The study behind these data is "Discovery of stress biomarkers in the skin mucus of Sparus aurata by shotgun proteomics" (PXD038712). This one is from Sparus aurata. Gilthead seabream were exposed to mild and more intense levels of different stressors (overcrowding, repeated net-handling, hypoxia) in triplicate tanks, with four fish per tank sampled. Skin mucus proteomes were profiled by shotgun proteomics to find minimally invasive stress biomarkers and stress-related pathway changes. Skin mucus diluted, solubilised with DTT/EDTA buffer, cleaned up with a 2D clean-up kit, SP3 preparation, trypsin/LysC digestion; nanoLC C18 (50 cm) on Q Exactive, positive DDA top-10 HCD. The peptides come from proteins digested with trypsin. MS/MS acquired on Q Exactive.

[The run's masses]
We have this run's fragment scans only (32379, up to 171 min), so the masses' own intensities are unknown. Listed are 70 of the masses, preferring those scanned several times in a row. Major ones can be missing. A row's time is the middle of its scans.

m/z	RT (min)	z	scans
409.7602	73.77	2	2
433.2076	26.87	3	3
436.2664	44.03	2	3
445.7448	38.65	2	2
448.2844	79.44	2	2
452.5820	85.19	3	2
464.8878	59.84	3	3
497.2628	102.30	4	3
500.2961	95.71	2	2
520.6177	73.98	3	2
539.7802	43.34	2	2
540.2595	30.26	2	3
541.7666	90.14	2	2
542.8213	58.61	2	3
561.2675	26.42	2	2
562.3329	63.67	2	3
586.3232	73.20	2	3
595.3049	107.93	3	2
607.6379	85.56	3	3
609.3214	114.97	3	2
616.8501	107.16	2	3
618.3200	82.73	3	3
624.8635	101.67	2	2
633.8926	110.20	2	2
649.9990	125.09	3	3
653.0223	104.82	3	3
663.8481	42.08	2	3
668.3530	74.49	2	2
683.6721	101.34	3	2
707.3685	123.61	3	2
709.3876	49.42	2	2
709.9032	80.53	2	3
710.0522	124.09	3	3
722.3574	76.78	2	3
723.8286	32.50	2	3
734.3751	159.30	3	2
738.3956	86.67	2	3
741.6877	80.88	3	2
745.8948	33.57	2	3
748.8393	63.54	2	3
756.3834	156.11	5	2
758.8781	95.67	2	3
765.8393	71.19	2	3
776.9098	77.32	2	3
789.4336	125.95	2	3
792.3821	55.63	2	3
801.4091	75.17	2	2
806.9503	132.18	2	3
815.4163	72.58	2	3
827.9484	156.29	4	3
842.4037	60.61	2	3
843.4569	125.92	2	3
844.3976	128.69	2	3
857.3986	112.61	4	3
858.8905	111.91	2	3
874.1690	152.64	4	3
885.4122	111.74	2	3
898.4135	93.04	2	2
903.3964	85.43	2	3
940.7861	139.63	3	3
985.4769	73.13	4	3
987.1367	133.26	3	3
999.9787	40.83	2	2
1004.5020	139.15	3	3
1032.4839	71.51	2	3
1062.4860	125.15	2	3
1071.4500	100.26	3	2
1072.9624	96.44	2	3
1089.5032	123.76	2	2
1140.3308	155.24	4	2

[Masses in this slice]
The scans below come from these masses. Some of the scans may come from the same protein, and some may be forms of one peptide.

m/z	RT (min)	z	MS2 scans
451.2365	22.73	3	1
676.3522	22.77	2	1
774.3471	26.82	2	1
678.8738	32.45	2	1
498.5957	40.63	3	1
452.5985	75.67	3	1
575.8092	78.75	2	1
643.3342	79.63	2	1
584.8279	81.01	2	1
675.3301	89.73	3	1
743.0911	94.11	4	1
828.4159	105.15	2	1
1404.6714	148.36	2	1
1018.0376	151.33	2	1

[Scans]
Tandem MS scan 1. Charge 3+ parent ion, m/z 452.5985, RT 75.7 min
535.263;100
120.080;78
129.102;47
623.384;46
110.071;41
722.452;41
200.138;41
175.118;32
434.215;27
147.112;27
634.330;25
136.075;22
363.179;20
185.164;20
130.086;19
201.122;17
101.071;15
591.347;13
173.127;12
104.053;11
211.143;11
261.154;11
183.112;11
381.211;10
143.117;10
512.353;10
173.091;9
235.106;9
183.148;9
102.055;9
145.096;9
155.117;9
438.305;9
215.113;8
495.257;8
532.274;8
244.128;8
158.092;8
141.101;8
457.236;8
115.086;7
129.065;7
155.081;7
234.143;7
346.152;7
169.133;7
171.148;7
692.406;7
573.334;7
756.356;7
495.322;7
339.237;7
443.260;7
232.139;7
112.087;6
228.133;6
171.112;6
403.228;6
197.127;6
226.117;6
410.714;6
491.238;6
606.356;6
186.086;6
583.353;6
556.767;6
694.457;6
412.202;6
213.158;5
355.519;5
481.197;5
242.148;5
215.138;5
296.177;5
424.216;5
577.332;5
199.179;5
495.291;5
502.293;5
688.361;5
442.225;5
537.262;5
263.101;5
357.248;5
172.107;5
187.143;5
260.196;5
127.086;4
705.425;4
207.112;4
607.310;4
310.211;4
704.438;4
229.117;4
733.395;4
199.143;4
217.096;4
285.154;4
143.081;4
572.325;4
Candidate sequences:
1. KPIVGQVVTAMGR, probability 0.99
From: Paxillin (PXN, A0A671UFL9)
What each peak is:
175.118 → y1
232.139 → y2
363.179 → y3
434.215 → y4
535.263 → y5
634.330 → y6
733.395 → y7
339.237 → b3
438.305 → b4
495.322 → b5
623.384 → b6
722.452 → b7
158.092 → y1-NH3
215.113 → y2-NH3
346.152 → y3-NH3
211.143 → b4-NH3++
606.356 → b6-NH3
704.438 → b7-H2O
705.425 → b7-NH3
694.457 → a7
285.154 → int. VGQ
310.211 → int. PIV
495.291 → int. PIVGQ
101.071 → Q immonium
104.053 → M immonium
112.087 → R-NH3 immonium

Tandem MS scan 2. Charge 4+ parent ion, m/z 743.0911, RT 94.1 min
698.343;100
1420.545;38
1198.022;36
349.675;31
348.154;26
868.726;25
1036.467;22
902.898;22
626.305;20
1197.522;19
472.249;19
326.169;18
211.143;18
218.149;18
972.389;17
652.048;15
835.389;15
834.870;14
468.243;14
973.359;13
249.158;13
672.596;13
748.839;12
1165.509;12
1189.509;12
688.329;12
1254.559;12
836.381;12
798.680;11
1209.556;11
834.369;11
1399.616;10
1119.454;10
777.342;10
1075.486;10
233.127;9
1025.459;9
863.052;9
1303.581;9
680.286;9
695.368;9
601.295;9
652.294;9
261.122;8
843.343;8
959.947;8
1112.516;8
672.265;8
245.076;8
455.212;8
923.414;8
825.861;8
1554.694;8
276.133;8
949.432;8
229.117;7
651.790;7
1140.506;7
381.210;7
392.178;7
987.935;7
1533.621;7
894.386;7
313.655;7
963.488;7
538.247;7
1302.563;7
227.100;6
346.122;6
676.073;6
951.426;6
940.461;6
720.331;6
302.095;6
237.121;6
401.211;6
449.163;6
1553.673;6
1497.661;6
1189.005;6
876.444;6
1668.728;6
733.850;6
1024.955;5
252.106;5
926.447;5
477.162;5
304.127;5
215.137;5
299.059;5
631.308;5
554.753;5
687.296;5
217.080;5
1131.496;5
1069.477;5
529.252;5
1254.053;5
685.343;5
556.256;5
Candidate sequences:
1. TTYPIDETMIHNGPPHESNFGYSYAK, probability 0.99
From: GDP-L-fucose synthase (GFUS, A0A671VU79)
What each peak is:
218.149 → y2
381.210 → y3
468.243 → y4
631.308 → y5
688.329 → y6
835.389 → y7
949.432 → y8
1036.467 → y9
1165.509 → y10
1302.563 → y11
651.790 → y11++
1399.616 → y12
748.839 → y13++
1553.673 → y14
777.342 → y14++
834.369 → y15++
902.898 → y16++
1024.955 → y18++
1075.486 → y19++
1197.522 → y21++
798.680 → y21+++
1254.053 → y22++
836.381 → y22+++
868.726 → y23+++
894.386 → y16-NH3++
1131.496 → y20-NH3++
1189.005 → y21-NH3++
348.154 → b3-H2O
825.861 → b15-NH3++
326.169 → int. PID
346.122 → int. DET
455.212 → int. PIDE
477.162 → int. DETM
556.256 → int. PIDET
687.296 → int. PIDETM
652.294 → y11++ M+1
834.870 → y15++ M+1
1025.459 → y18++ M+1
1189.509 → y21-NH3++ M+1
1198.022 → y21++ M+1
1254.559 → y22++ M+1

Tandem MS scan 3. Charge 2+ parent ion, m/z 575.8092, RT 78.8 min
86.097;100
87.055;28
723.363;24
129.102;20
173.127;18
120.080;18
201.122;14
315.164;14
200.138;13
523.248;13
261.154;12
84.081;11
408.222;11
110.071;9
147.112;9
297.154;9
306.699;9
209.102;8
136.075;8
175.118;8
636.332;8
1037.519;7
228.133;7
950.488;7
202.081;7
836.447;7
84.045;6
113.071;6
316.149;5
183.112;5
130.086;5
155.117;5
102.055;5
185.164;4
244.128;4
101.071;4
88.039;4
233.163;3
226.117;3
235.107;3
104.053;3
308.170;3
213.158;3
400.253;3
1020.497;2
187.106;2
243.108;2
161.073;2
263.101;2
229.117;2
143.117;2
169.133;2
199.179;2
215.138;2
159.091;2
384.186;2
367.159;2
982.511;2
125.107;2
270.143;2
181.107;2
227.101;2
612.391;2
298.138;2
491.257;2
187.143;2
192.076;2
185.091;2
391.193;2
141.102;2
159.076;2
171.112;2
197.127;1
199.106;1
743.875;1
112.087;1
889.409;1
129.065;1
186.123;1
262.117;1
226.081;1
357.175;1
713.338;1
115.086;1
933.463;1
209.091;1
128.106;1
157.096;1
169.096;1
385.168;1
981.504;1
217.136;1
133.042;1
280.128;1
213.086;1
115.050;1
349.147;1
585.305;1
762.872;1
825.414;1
Candidate sequences:
1. LSNLSIDFNK, probability 0.99
From: Thimet oligopeptidase (THOP1, A0A671VJU2)
What each peak is:
147.112 → y1
261.154 → y2
408.222 → y3
523.248 → y4
636.332 → y5
723.363 → y6
836.447 → y7
950.488 → y8
1037.519 → y9
201.122 → b2
315.164 → b3
129.102 → y1-H2O
130.086 → y1-NH3
244.128 → y2-NH3
391.193 → y3-NH3
933.463 → y8-NH3
1020.497 → y9-NH3
183.112 → b2-H2O
297.154 → b3-H2O
298.138 → b3-NH3
173.127 → a2
200.138 → int. NL-CO
202.081 → int. SN
228.133 → int. NL
229.117 → int. ID
235.107 → int. DF-CO
262.117 → int. FN
263.101 → int. DF
316.149 → int. SID
84.081 → K-NH3 immonium
86.097 → L/I immonium
87.055 → N immonium
88.039 → D immonium
120.080 → F immonium

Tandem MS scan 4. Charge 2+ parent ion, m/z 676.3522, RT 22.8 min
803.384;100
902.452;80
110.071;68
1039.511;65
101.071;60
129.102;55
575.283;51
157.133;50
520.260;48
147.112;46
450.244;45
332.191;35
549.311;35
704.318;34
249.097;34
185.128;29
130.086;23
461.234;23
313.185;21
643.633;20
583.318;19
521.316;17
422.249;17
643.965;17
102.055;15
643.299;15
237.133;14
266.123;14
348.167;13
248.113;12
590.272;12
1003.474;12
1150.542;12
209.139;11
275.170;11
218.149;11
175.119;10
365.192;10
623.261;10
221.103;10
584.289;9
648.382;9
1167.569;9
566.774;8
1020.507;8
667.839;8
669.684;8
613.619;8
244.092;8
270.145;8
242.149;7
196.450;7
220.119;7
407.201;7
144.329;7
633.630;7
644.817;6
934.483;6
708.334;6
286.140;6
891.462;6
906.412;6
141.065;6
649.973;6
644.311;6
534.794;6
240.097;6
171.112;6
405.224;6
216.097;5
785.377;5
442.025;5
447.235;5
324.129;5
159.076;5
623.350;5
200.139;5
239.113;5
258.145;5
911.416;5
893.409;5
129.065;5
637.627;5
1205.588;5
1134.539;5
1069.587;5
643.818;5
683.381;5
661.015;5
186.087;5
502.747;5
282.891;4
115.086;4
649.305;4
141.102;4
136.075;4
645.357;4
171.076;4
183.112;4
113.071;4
Candidate sequences:
1. AIQHVVNEEGGAK, probability 0.99
From: GDP-L-fucose synthase (GFUS, A0A671VU79)
What each peak is:
147.112 → y1
218.149 → y2
275.170 → y3
332.191 → y4
461.234 → y5
590.272 → y6
704.318 → y7
803.384 → y8
902.452 → y9
1039.511 → y10
520.260 → y10++
1167.569 → y11
584.289 → y11++
185.128 → b2
313.185 → b3
450.244 → b4
549.311 → b5
648.382 → b6
891.462 → b8
1020.507 → b9
1134.539 → b11
1205.588 → b12
129.102 → y1-H2O
130.086 → y1-NH3
200.139 → y2-H2O
258.145 → y3-NH3
785.377 → y8-H2O
1150.542 → y11-NH3
575.283 → y11-H2O++
1003.474 → b9-NH3
157.133 → a2
422.249 → a4
521.316 → a5
667.839 → parent-NH3++
129.065 → int. GA
186.087 → int. GGA
209.139 → int. HV-CO
216.097 → int. NE-CO
237.133 → int. HV
242.149 → int. IQ
244.092 → int. NE
266.123 → int. QH
365.192 → int. QHV
101.071 → Q immonium
102.055 → E immonium
110.071 → H immonium

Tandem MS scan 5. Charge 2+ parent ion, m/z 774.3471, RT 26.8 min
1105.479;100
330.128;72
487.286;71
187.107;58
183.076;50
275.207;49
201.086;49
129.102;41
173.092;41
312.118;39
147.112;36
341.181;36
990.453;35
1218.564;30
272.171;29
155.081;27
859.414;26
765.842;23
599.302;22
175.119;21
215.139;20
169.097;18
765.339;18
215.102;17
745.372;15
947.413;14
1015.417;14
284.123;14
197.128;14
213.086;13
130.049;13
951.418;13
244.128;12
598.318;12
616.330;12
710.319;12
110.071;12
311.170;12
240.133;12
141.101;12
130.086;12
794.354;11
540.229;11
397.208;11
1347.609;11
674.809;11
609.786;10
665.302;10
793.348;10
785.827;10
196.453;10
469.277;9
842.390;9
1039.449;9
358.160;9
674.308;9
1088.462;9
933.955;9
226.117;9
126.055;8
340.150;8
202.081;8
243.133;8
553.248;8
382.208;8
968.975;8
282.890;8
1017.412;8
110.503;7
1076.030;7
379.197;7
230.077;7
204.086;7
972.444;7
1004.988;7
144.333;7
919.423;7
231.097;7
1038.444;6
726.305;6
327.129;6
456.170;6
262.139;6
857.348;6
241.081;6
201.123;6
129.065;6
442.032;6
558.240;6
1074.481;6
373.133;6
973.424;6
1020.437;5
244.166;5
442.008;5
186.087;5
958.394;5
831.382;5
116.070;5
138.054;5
Candidate sequences:
1. EAEIDMNEEPDKK, probability 0.99
From: a variant or close relative of Lissencephaly-1 homolog (pafah1b1, A0A671X6F5)
What each peak is:
147.112 → y1
275.207 → y2
487.286 → y4
616.330 → y5
745.372 → y6
859.414 → y7
990.453 → y8
1105.479 → y9
553.248 → y9++
1218.564 → y10
609.786 → y10++
1347.609 → y11
674.308 → y11++
201.086 → b2
330.128 → b3
558.240 → b5
129.102 → y1-H2O
130.086 → y1-NH3
469.277 → y4-H2O
598.318 → y5-H2O
599.302 → y5-NH3
842.390 → y7-NH3
972.444 → y8-H2O
973.424 → y8-NH3
1088.462 → y9-NH3
665.302 → y11-H2O++
183.076 → b2-H2O
312.118 → b3-H2O
540.229 → b5-H2O
173.092 → a2
765.339 → parent-H2O++
213.086 → int. PD
215.139 → int. EI-CO
243.133 → int. EI
244.128 → int. DK
340.150 → int. EID-H2O
341.181 → int. PDK
358.160 → int. EID
373.133 → int. NEE
674.809 → y11++ M+1
765.842 → parent-H2O++ M+1

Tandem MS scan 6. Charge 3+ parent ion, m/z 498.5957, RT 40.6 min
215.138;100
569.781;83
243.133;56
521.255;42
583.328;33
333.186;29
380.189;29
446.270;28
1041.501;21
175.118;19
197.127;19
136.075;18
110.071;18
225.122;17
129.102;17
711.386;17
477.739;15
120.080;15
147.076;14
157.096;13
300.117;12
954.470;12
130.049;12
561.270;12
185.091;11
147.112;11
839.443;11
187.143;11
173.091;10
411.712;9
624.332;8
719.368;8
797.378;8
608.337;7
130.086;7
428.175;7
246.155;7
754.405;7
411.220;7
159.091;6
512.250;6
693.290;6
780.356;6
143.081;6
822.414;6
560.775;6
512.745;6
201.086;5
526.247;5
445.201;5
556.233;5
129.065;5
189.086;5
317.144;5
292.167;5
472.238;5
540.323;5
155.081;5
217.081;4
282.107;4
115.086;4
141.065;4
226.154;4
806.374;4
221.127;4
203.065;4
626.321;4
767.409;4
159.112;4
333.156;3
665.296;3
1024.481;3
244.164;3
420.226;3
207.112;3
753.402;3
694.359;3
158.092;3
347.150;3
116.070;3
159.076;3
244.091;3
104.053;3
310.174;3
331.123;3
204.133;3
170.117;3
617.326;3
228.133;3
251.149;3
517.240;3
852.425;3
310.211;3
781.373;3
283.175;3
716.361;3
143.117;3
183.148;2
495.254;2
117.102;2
Candidate sequences:
1. ELIPSDQQHLSAR, probability 0.99
From: Crystallin, lambda 1 (CRYL1, A0A671UE50)
What each peak is:
175.118 → y1
246.155 → y2
333.186 → y3
446.270 → y4
583.328 → y5
292.167 → y5++
711.386 → y6
839.443 → y7
420.226 → y7++
954.470 → y8
477.739 → y8++
1041.501 → y9
521.255 → y9++
569.781 → y10++
380.189 → y10+++
626.321 → y11++
243.133 → b2
158.092 → y1-NH3
694.359 → y6-NH3
822.414 → y7-NH3
411.220 → y7-H2O++
411.712 → y7-NH3++
1024.481 → y9-NH3
512.250 → y9-H2O++
512.745 → y9-NH3++
560.775 → y10-H2O++
561.270 → y10-NH3++
225.122 → b2-H2O
215.138 → a2
141.065 → int. SA-H2O
157.096 → int. PS-CO
159.076 → int. SA
185.091 → int. PS
203.065 → int. SD
244.091 → int. DQ
251.149 → int. HL
282.107 → int. PSD-H2O
300.117 → int. PSD
331.123 → int. SDQ
428.175 → int. PSDQ
556.233 → int. PSDQQ
693.290 → int. PSDQQH
110.071 → H immonium

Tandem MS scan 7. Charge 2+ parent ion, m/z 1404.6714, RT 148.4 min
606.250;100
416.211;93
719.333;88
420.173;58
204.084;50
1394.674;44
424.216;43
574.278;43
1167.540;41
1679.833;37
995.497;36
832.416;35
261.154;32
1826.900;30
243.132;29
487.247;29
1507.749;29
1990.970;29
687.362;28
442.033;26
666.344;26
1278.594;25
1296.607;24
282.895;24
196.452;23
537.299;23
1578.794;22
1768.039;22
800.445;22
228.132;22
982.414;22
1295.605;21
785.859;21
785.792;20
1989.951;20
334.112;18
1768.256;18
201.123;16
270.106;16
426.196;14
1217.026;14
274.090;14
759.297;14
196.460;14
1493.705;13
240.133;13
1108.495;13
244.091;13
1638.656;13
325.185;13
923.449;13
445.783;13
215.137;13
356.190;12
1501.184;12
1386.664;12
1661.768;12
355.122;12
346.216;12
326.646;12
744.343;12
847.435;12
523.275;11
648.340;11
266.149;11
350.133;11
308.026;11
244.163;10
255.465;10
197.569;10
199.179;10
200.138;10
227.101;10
Candidate sequences:
1. LEQDFGEYFTAIVQGDSLEEIYNK, probability 0.99
From: Discs large MAGUK scaffold protein 3 (DLG3, A0A671UMS3)
What each peak is:
261.154 → y2
424.216 → y3
537.299 → y4
666.344 → y5
995.497 → y8
1167.540 → y10
1295.605 → y11
1394.674 → y12
1507.749 → y13
1578.794 → y14
1679.833 → y15
1826.900 → y16
1989.951 → y17
243.132 → b2
982.414 → b8
648.340 → y5-H2O
1278.594 → y11-NH3
215.137 → a2
350.133 → int. GEY
1296.607 → y11 M+1
1990.970 → y17 M+1

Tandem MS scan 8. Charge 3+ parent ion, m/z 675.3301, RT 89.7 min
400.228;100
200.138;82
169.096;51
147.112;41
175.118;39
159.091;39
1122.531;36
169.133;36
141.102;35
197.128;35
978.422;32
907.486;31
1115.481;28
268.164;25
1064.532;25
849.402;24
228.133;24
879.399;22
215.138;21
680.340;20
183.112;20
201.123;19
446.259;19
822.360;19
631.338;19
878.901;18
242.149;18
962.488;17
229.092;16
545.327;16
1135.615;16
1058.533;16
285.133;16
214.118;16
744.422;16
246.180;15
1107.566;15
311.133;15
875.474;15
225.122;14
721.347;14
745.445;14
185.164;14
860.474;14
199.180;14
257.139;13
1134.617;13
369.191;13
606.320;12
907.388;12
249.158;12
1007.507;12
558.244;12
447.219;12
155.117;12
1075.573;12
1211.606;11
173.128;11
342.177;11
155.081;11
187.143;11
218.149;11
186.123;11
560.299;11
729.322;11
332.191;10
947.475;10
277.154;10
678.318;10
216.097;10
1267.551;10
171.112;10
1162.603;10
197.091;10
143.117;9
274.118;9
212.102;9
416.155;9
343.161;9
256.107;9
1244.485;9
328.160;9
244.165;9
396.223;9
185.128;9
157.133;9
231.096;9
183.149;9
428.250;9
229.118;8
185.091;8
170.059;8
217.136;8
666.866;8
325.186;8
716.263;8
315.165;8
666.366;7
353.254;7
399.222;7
Candidate sequences:
1. APVIWDNIHANDYDPQR, probability 0.90
From: protein O-GlcNAcase (ogal, A0A671TJV9)
What each peak is:
175.118 → y1
400.228 → y3
678.318 → y5
907.388 → y7
978.422 → y8
1115.481 → y9
558.244 → y9++
729.322 → y12++
822.360 → y13++
878.901 → y14++
169.096 → b2
268.164 → b3
141.102 → a2
343.161 → int. DNI
416.155 → int. WDN
159.091 → W immonium
879.399 → y14++ M+1

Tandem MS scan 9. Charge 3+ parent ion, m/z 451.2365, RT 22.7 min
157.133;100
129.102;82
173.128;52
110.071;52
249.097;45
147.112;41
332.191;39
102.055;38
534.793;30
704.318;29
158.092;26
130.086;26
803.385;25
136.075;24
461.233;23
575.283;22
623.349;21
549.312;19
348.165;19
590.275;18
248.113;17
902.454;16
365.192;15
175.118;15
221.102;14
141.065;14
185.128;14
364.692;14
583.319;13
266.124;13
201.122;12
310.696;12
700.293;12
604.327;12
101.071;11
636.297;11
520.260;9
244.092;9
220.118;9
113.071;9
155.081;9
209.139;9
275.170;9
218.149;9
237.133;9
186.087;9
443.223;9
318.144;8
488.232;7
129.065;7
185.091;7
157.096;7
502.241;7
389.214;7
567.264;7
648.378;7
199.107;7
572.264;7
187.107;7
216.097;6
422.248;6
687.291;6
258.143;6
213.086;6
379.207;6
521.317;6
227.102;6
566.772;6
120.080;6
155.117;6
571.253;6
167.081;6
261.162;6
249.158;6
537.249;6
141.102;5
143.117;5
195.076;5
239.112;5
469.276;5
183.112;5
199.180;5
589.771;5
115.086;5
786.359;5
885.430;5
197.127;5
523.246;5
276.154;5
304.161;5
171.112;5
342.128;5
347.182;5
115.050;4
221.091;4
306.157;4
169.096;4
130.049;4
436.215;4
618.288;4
The same neutral mass as scan 4, at another charge and at about the same time. The peaks in common include scan 4's y3, y4, y5, y6, y7, y8, y9 and y10++.
Candidate sequences:
1. AIQHVVNEEGGAK, probability 0.99
From: GDP-L-fucose synthase (GFUS, A0A671VU79)
What each peak is:
147.112 → y1
218.149 → y2
275.170 → y3
332.191 → y4
461.233 → y5
590.275 → y6
704.318 → y7
803.385 → y8
902.454 → y9
520.260 → y10++
185.128 → b2
549.312 → b5
648.378 → b6
129.102 → y1-H2O
130.086 → y1-NH3
201.122 → y2-NH3
258.143 → y3-NH3
443.223 → y5-H2O
572.264 → y6-H2O
687.291 → y7-NH3
786.359 → y8-NH3
885.430 → y9-NH3
575.283 → y11-H2O++
502.241 → b9-NH3++
157.133 → a2
521.317 → a5
186.087 → int. GGA
244.092 → int. EGG
365.192 → int. QHV
379.207 → int. IQH
101.071 → Q immonium
102.055 → E immonium
110.071 → H immonium

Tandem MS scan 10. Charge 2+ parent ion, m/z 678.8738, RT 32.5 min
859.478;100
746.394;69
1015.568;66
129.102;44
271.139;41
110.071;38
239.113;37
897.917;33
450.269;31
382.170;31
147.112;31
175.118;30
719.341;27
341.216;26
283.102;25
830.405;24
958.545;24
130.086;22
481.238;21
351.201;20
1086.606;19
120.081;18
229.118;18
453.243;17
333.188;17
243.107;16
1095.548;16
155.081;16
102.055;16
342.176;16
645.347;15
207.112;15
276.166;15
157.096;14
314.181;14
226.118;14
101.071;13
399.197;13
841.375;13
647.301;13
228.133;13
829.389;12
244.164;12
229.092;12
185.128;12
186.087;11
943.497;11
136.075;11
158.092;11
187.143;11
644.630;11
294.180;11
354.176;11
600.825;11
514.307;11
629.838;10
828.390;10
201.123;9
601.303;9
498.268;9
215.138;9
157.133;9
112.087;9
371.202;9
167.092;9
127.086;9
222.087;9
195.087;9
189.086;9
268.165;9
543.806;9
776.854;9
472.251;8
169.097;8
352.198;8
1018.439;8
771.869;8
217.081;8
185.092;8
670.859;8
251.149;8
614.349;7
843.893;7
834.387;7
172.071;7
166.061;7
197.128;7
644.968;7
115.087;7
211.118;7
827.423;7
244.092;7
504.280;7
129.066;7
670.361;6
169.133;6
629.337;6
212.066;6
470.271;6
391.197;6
Candidate sequences:
1. VGNAGVITMNRPK, probability 0.99
From: 3-hydroxyisobutyryl-CoA hydrolase (HIBCH, A0A671U7J7)
What each peak is:
147.112 → y1
244.164 → y2
514.307 → y4
645.347 → y5
746.394 → y6
859.478 → y7
958.545 → y8
1015.568 → y9
1086.606 → y10
543.806 → y10++
600.825 → y11++
629.337 → y12++
157.096 → b2
271.139 → b3
342.176 → b4
399.197 → b5
498.268 → b6
130.086 → y1-NH3
382.170 → b5-NH3
481.238 → b6-NH3
129.102 → a2
314.181 → a4
371.202 → a5
470.271 → a6
670.361 → parent-NH3++
228.133 → int. AGV
243.107 → int. GNA
341.216 → int. AGVI
112.087 → R-NH3 immonium
670.859 → parent-NH3++ M+1
Probably co-isolated: GPAGELGATGPTGNR, charge 2, m/z 677.84; its peaks: b2 155.081, y1 175.118, b3 226.118, y6 601.303, y9 830.405, y10 943.497

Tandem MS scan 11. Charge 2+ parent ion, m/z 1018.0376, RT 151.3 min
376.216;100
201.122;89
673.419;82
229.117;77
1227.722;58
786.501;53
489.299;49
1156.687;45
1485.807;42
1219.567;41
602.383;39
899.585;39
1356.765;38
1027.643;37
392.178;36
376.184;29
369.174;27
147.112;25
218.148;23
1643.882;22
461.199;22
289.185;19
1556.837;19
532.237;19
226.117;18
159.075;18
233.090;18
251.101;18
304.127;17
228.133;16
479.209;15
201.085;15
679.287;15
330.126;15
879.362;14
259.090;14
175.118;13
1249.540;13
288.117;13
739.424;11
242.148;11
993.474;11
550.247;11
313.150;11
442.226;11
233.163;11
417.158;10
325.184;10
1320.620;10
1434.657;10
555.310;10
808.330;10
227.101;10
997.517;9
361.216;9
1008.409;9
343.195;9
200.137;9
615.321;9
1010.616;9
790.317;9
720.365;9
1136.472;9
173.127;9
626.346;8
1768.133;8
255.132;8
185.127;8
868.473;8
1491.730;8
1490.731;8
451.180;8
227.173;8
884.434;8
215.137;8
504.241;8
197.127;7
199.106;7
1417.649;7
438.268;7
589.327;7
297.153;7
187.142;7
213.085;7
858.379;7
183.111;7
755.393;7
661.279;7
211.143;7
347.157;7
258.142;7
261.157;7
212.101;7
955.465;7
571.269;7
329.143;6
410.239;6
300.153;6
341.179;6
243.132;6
Candidate sequences:
1. DLYSAEEAEQLIALISAAK, probability 0.99
From: protein O-GlcNAcase (ogal, A0A671TJV9)
What each peak is:
147.112 → y1
218.148 → y2
289.185 → y3
376.216 → y4
489.299 → y5
602.383 → y6
673.419 → y7
786.501 → y8
899.585 → y9
1027.643 → y10
1156.687 → y11
1227.722 → y12
1356.765 → y13
1485.807 → y14
1556.837 → y15
1643.882 → y16
229.117 → b2
392.178 → b3
479.209 → b4
550.247 → b5
679.287 → b6
808.330 → b7
879.362 → b8
1008.409 → b9
1136.472 → b10
1249.540 → b11
200.137 → y2-H2O
1010.616 → y10-NH3
461.199 → b4-H2O
532.237 → b5-H2O
661.279 → b6-H2O
790.317 → b7-H2O
201.122 → a2
159.075 → int. SA
185.127 → int. IA
201.085 → int. AE
227.173 → int. LI
233.090 → int. YS-H2O
242.148 → int. QL
251.101 → int. YS
259.090 → int. EE
288.117 → int. SAE
329.143 → int. AEQ
330.126 → int. AEE
343.195 → int. ISAA
417.158 → int. SAEE
442.226 → int. AEQL
451.180 → int. YSAE
Probably co-isolated: FLDMPQSPLFTLNLNTPESWMVESVR, charge 3, m/z 1017.83; its peaks: y1 175.118, b2 261.157, y3 361.216, b3 376.184, y5 589.327, y6 720.365, y8 993.474, y10 1219.567, y11 1320.620, y12 1434.657

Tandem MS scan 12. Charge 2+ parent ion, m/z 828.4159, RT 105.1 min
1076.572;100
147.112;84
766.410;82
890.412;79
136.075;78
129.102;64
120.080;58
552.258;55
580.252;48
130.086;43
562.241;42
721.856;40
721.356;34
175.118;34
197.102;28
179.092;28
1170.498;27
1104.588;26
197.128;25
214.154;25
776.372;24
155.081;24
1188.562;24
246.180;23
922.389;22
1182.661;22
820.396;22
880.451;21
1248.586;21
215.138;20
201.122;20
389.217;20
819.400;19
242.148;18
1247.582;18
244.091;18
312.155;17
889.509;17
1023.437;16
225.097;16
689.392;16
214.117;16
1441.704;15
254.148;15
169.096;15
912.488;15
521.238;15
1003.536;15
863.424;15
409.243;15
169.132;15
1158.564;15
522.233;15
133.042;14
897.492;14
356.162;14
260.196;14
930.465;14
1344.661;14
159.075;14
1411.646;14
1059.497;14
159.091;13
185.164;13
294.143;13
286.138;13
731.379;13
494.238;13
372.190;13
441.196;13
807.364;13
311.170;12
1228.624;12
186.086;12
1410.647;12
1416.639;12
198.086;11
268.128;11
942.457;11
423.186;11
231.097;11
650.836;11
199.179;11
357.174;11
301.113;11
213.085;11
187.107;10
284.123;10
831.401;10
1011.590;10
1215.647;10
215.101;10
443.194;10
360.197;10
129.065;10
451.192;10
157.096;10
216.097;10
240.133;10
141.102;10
Candidate sequences:
1. C(+39.99)LVSHPVNPPYYVK, probability 0.70
2. none of these, probability 0.30
From: Crystallin, lambda 1 (CRYL1, A0A671UE50), if the peptide is right
What each peak is:
147.112 → y1
246.180 → y2
409.243 → y3
766.410 → y6
880.451 → y7
1076.572 → y9
650.836 → y11++
356.162 → b3
443.194 → b4
580.252 → b5
776.372 → b7
890.412 → b8
494.238 → b9++
1247.582 → b11
1410.647 → b12
129.102 → y1-H2O
130.086 → y1-NH3
863.424 → y7-NH3
562.241 → b5-H2O
552.258 → a5
819.400 → parent-H2O++
311.170 → int. PVN
521.238 → int. PPYY
136.075 → Y immonium
1248.586 → b11 M+1
1411.646 → b12 M+1

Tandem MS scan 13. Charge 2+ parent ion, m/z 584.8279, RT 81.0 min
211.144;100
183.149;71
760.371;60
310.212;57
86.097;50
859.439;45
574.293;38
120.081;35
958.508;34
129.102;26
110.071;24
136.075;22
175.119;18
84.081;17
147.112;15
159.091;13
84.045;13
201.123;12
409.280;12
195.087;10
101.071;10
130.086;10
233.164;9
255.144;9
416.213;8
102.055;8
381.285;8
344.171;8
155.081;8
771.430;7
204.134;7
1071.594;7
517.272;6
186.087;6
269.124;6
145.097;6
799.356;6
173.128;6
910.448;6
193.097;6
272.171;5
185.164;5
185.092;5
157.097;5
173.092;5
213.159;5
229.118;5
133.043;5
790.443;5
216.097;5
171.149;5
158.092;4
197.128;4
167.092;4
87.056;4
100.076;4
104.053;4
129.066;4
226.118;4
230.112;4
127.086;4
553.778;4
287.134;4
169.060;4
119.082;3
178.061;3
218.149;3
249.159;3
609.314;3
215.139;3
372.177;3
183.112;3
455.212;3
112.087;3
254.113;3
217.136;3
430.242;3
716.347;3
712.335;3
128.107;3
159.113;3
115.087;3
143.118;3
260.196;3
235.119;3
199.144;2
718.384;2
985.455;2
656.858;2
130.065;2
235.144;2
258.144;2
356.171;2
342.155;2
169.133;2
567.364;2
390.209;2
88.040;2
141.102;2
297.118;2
Candidate sequences:
1. PLVVWGSGTPR, probability 0.99
From: GDP-L-fucose synthase (GFUS, A0A671VU79)
What each peak is:
175.119 → y1
272.171 → y2
430.242 → y4
517.272 → y5
574.293 → y6
760.371 → y7
859.439 → y8
958.508 → y9
1071.594 → y10
211.144 → b2
310.212 → b3
409.280 → b4
158.092 → y1-NH3
255.144 → y2-NH3
372.177 → y7-NH3++
183.149 → a2
381.285 → a4
171.149 → int. VV-CO
185.164 → int. LV-CO
199.144 → int. VV
213.159 → int. LV
86.097 → L/I immonium
112.087 → R-NH3 immonium
159.091 → W immonium

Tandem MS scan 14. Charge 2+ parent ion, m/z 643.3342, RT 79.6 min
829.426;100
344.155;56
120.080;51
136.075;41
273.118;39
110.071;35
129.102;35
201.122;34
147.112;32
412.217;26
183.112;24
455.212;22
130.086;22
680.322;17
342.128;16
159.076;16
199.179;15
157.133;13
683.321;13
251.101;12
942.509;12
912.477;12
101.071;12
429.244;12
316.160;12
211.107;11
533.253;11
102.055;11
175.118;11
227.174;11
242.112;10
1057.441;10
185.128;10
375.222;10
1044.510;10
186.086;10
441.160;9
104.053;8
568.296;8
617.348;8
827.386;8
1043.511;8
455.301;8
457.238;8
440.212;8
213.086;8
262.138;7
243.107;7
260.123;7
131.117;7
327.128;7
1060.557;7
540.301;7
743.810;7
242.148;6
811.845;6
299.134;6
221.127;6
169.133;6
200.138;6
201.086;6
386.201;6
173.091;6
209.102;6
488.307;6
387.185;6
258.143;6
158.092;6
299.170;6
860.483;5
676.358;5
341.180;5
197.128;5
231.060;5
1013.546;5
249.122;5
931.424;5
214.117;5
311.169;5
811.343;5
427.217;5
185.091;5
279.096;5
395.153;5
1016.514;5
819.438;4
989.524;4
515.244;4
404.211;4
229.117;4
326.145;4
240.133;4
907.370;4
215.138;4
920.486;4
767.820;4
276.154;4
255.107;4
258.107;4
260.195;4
Candidate sequences:
1. TGNAIPDELLDK, probability 0.99
From: Thimet oligopeptidase (THOP1, A0A671VJU2)
What each peak is:
147.112 → y1
262.138 → y2
375.222 → y3
488.307 → y4
617.348 → y5
829.426 → y7
942.509 → y8
1013.546 → y9
159.076 → b2
273.118 → b3
344.155 → b4
457.238 → b5
129.102 → y1-H2O
130.086 → y1-NH3
255.107 → b3-H2O
326.145 → b4-H2O
327.128 → b4-NH3
440.212 → b5-NH3
316.160 → a4
429.244 → a5
243.107 → int. GNA
299.170 → int. NAI
342.128 → int. PDE
455.212 → int. IPDE
568.296 → int. PDELL
683.321 → int. PDELLD
102.055 → E immonium
Probably co-isolated: EVDDFFEQEK, charge 2, m/z 643.28; its peaks: b2 229.117, y2 276.154, y3 404.211, y4 533.253, y5 680.322, y6 827.386, y8 1057.441

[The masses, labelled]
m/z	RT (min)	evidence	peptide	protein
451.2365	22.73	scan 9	AIQHVVNEEGGAK	GFUS
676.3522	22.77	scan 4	AIQHVVNEEGGAK	GFUS
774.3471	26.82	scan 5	EAEIDMNEEPDKK	a variant or close relative of pafah1b1
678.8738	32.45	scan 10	VGNAGVITMNRPK	HIBCH
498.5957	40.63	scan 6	ELIPSDQQHLSAR	CRYL1
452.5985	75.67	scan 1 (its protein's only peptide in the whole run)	KPIVGQVVTAMGR	PXN (rests on one peptide)
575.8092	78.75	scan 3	LSNLSIDFNK	THOP1
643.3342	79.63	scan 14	TGNAIPDELLDK	THOP1
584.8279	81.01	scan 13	PLVVWGSGTPR	GFUS
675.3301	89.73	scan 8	APVIWDNIHANDYDPQR	ogal
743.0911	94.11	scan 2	TTYPIDETMIHNGPPHESNFGYSYAK	GFUS
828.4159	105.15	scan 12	C(+39.99)LVSHPVNPPYYVK (uncertain)	CRYL1, if the peptide is right
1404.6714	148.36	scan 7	LEQDFGEYFTAIVQGDSLEEIYNK	DLG3
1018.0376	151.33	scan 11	DLYSAEEAEQLIALISAAK	ogal

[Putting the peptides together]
- Scans 2, 4, 9 and 13: 3 peptides of GDP-L-fucose synthase (GFUS, A0A671VU79). These scans cover residues 38-50, 139-164 and 221-231 of its 338 residues.
- Scans 3 and 14: 2 peptides of Thimet oligopeptidase (THOP1, A0A671VJU2). These scans cover residues 202-211 and 557-568 of its 719 residues.
- Scans 8 and 11: 2 peptides of protein O-GlcNAcase (ogal, A0A671TJV9). These scans cover residues 68-86 and 233-249 of its 694 residues.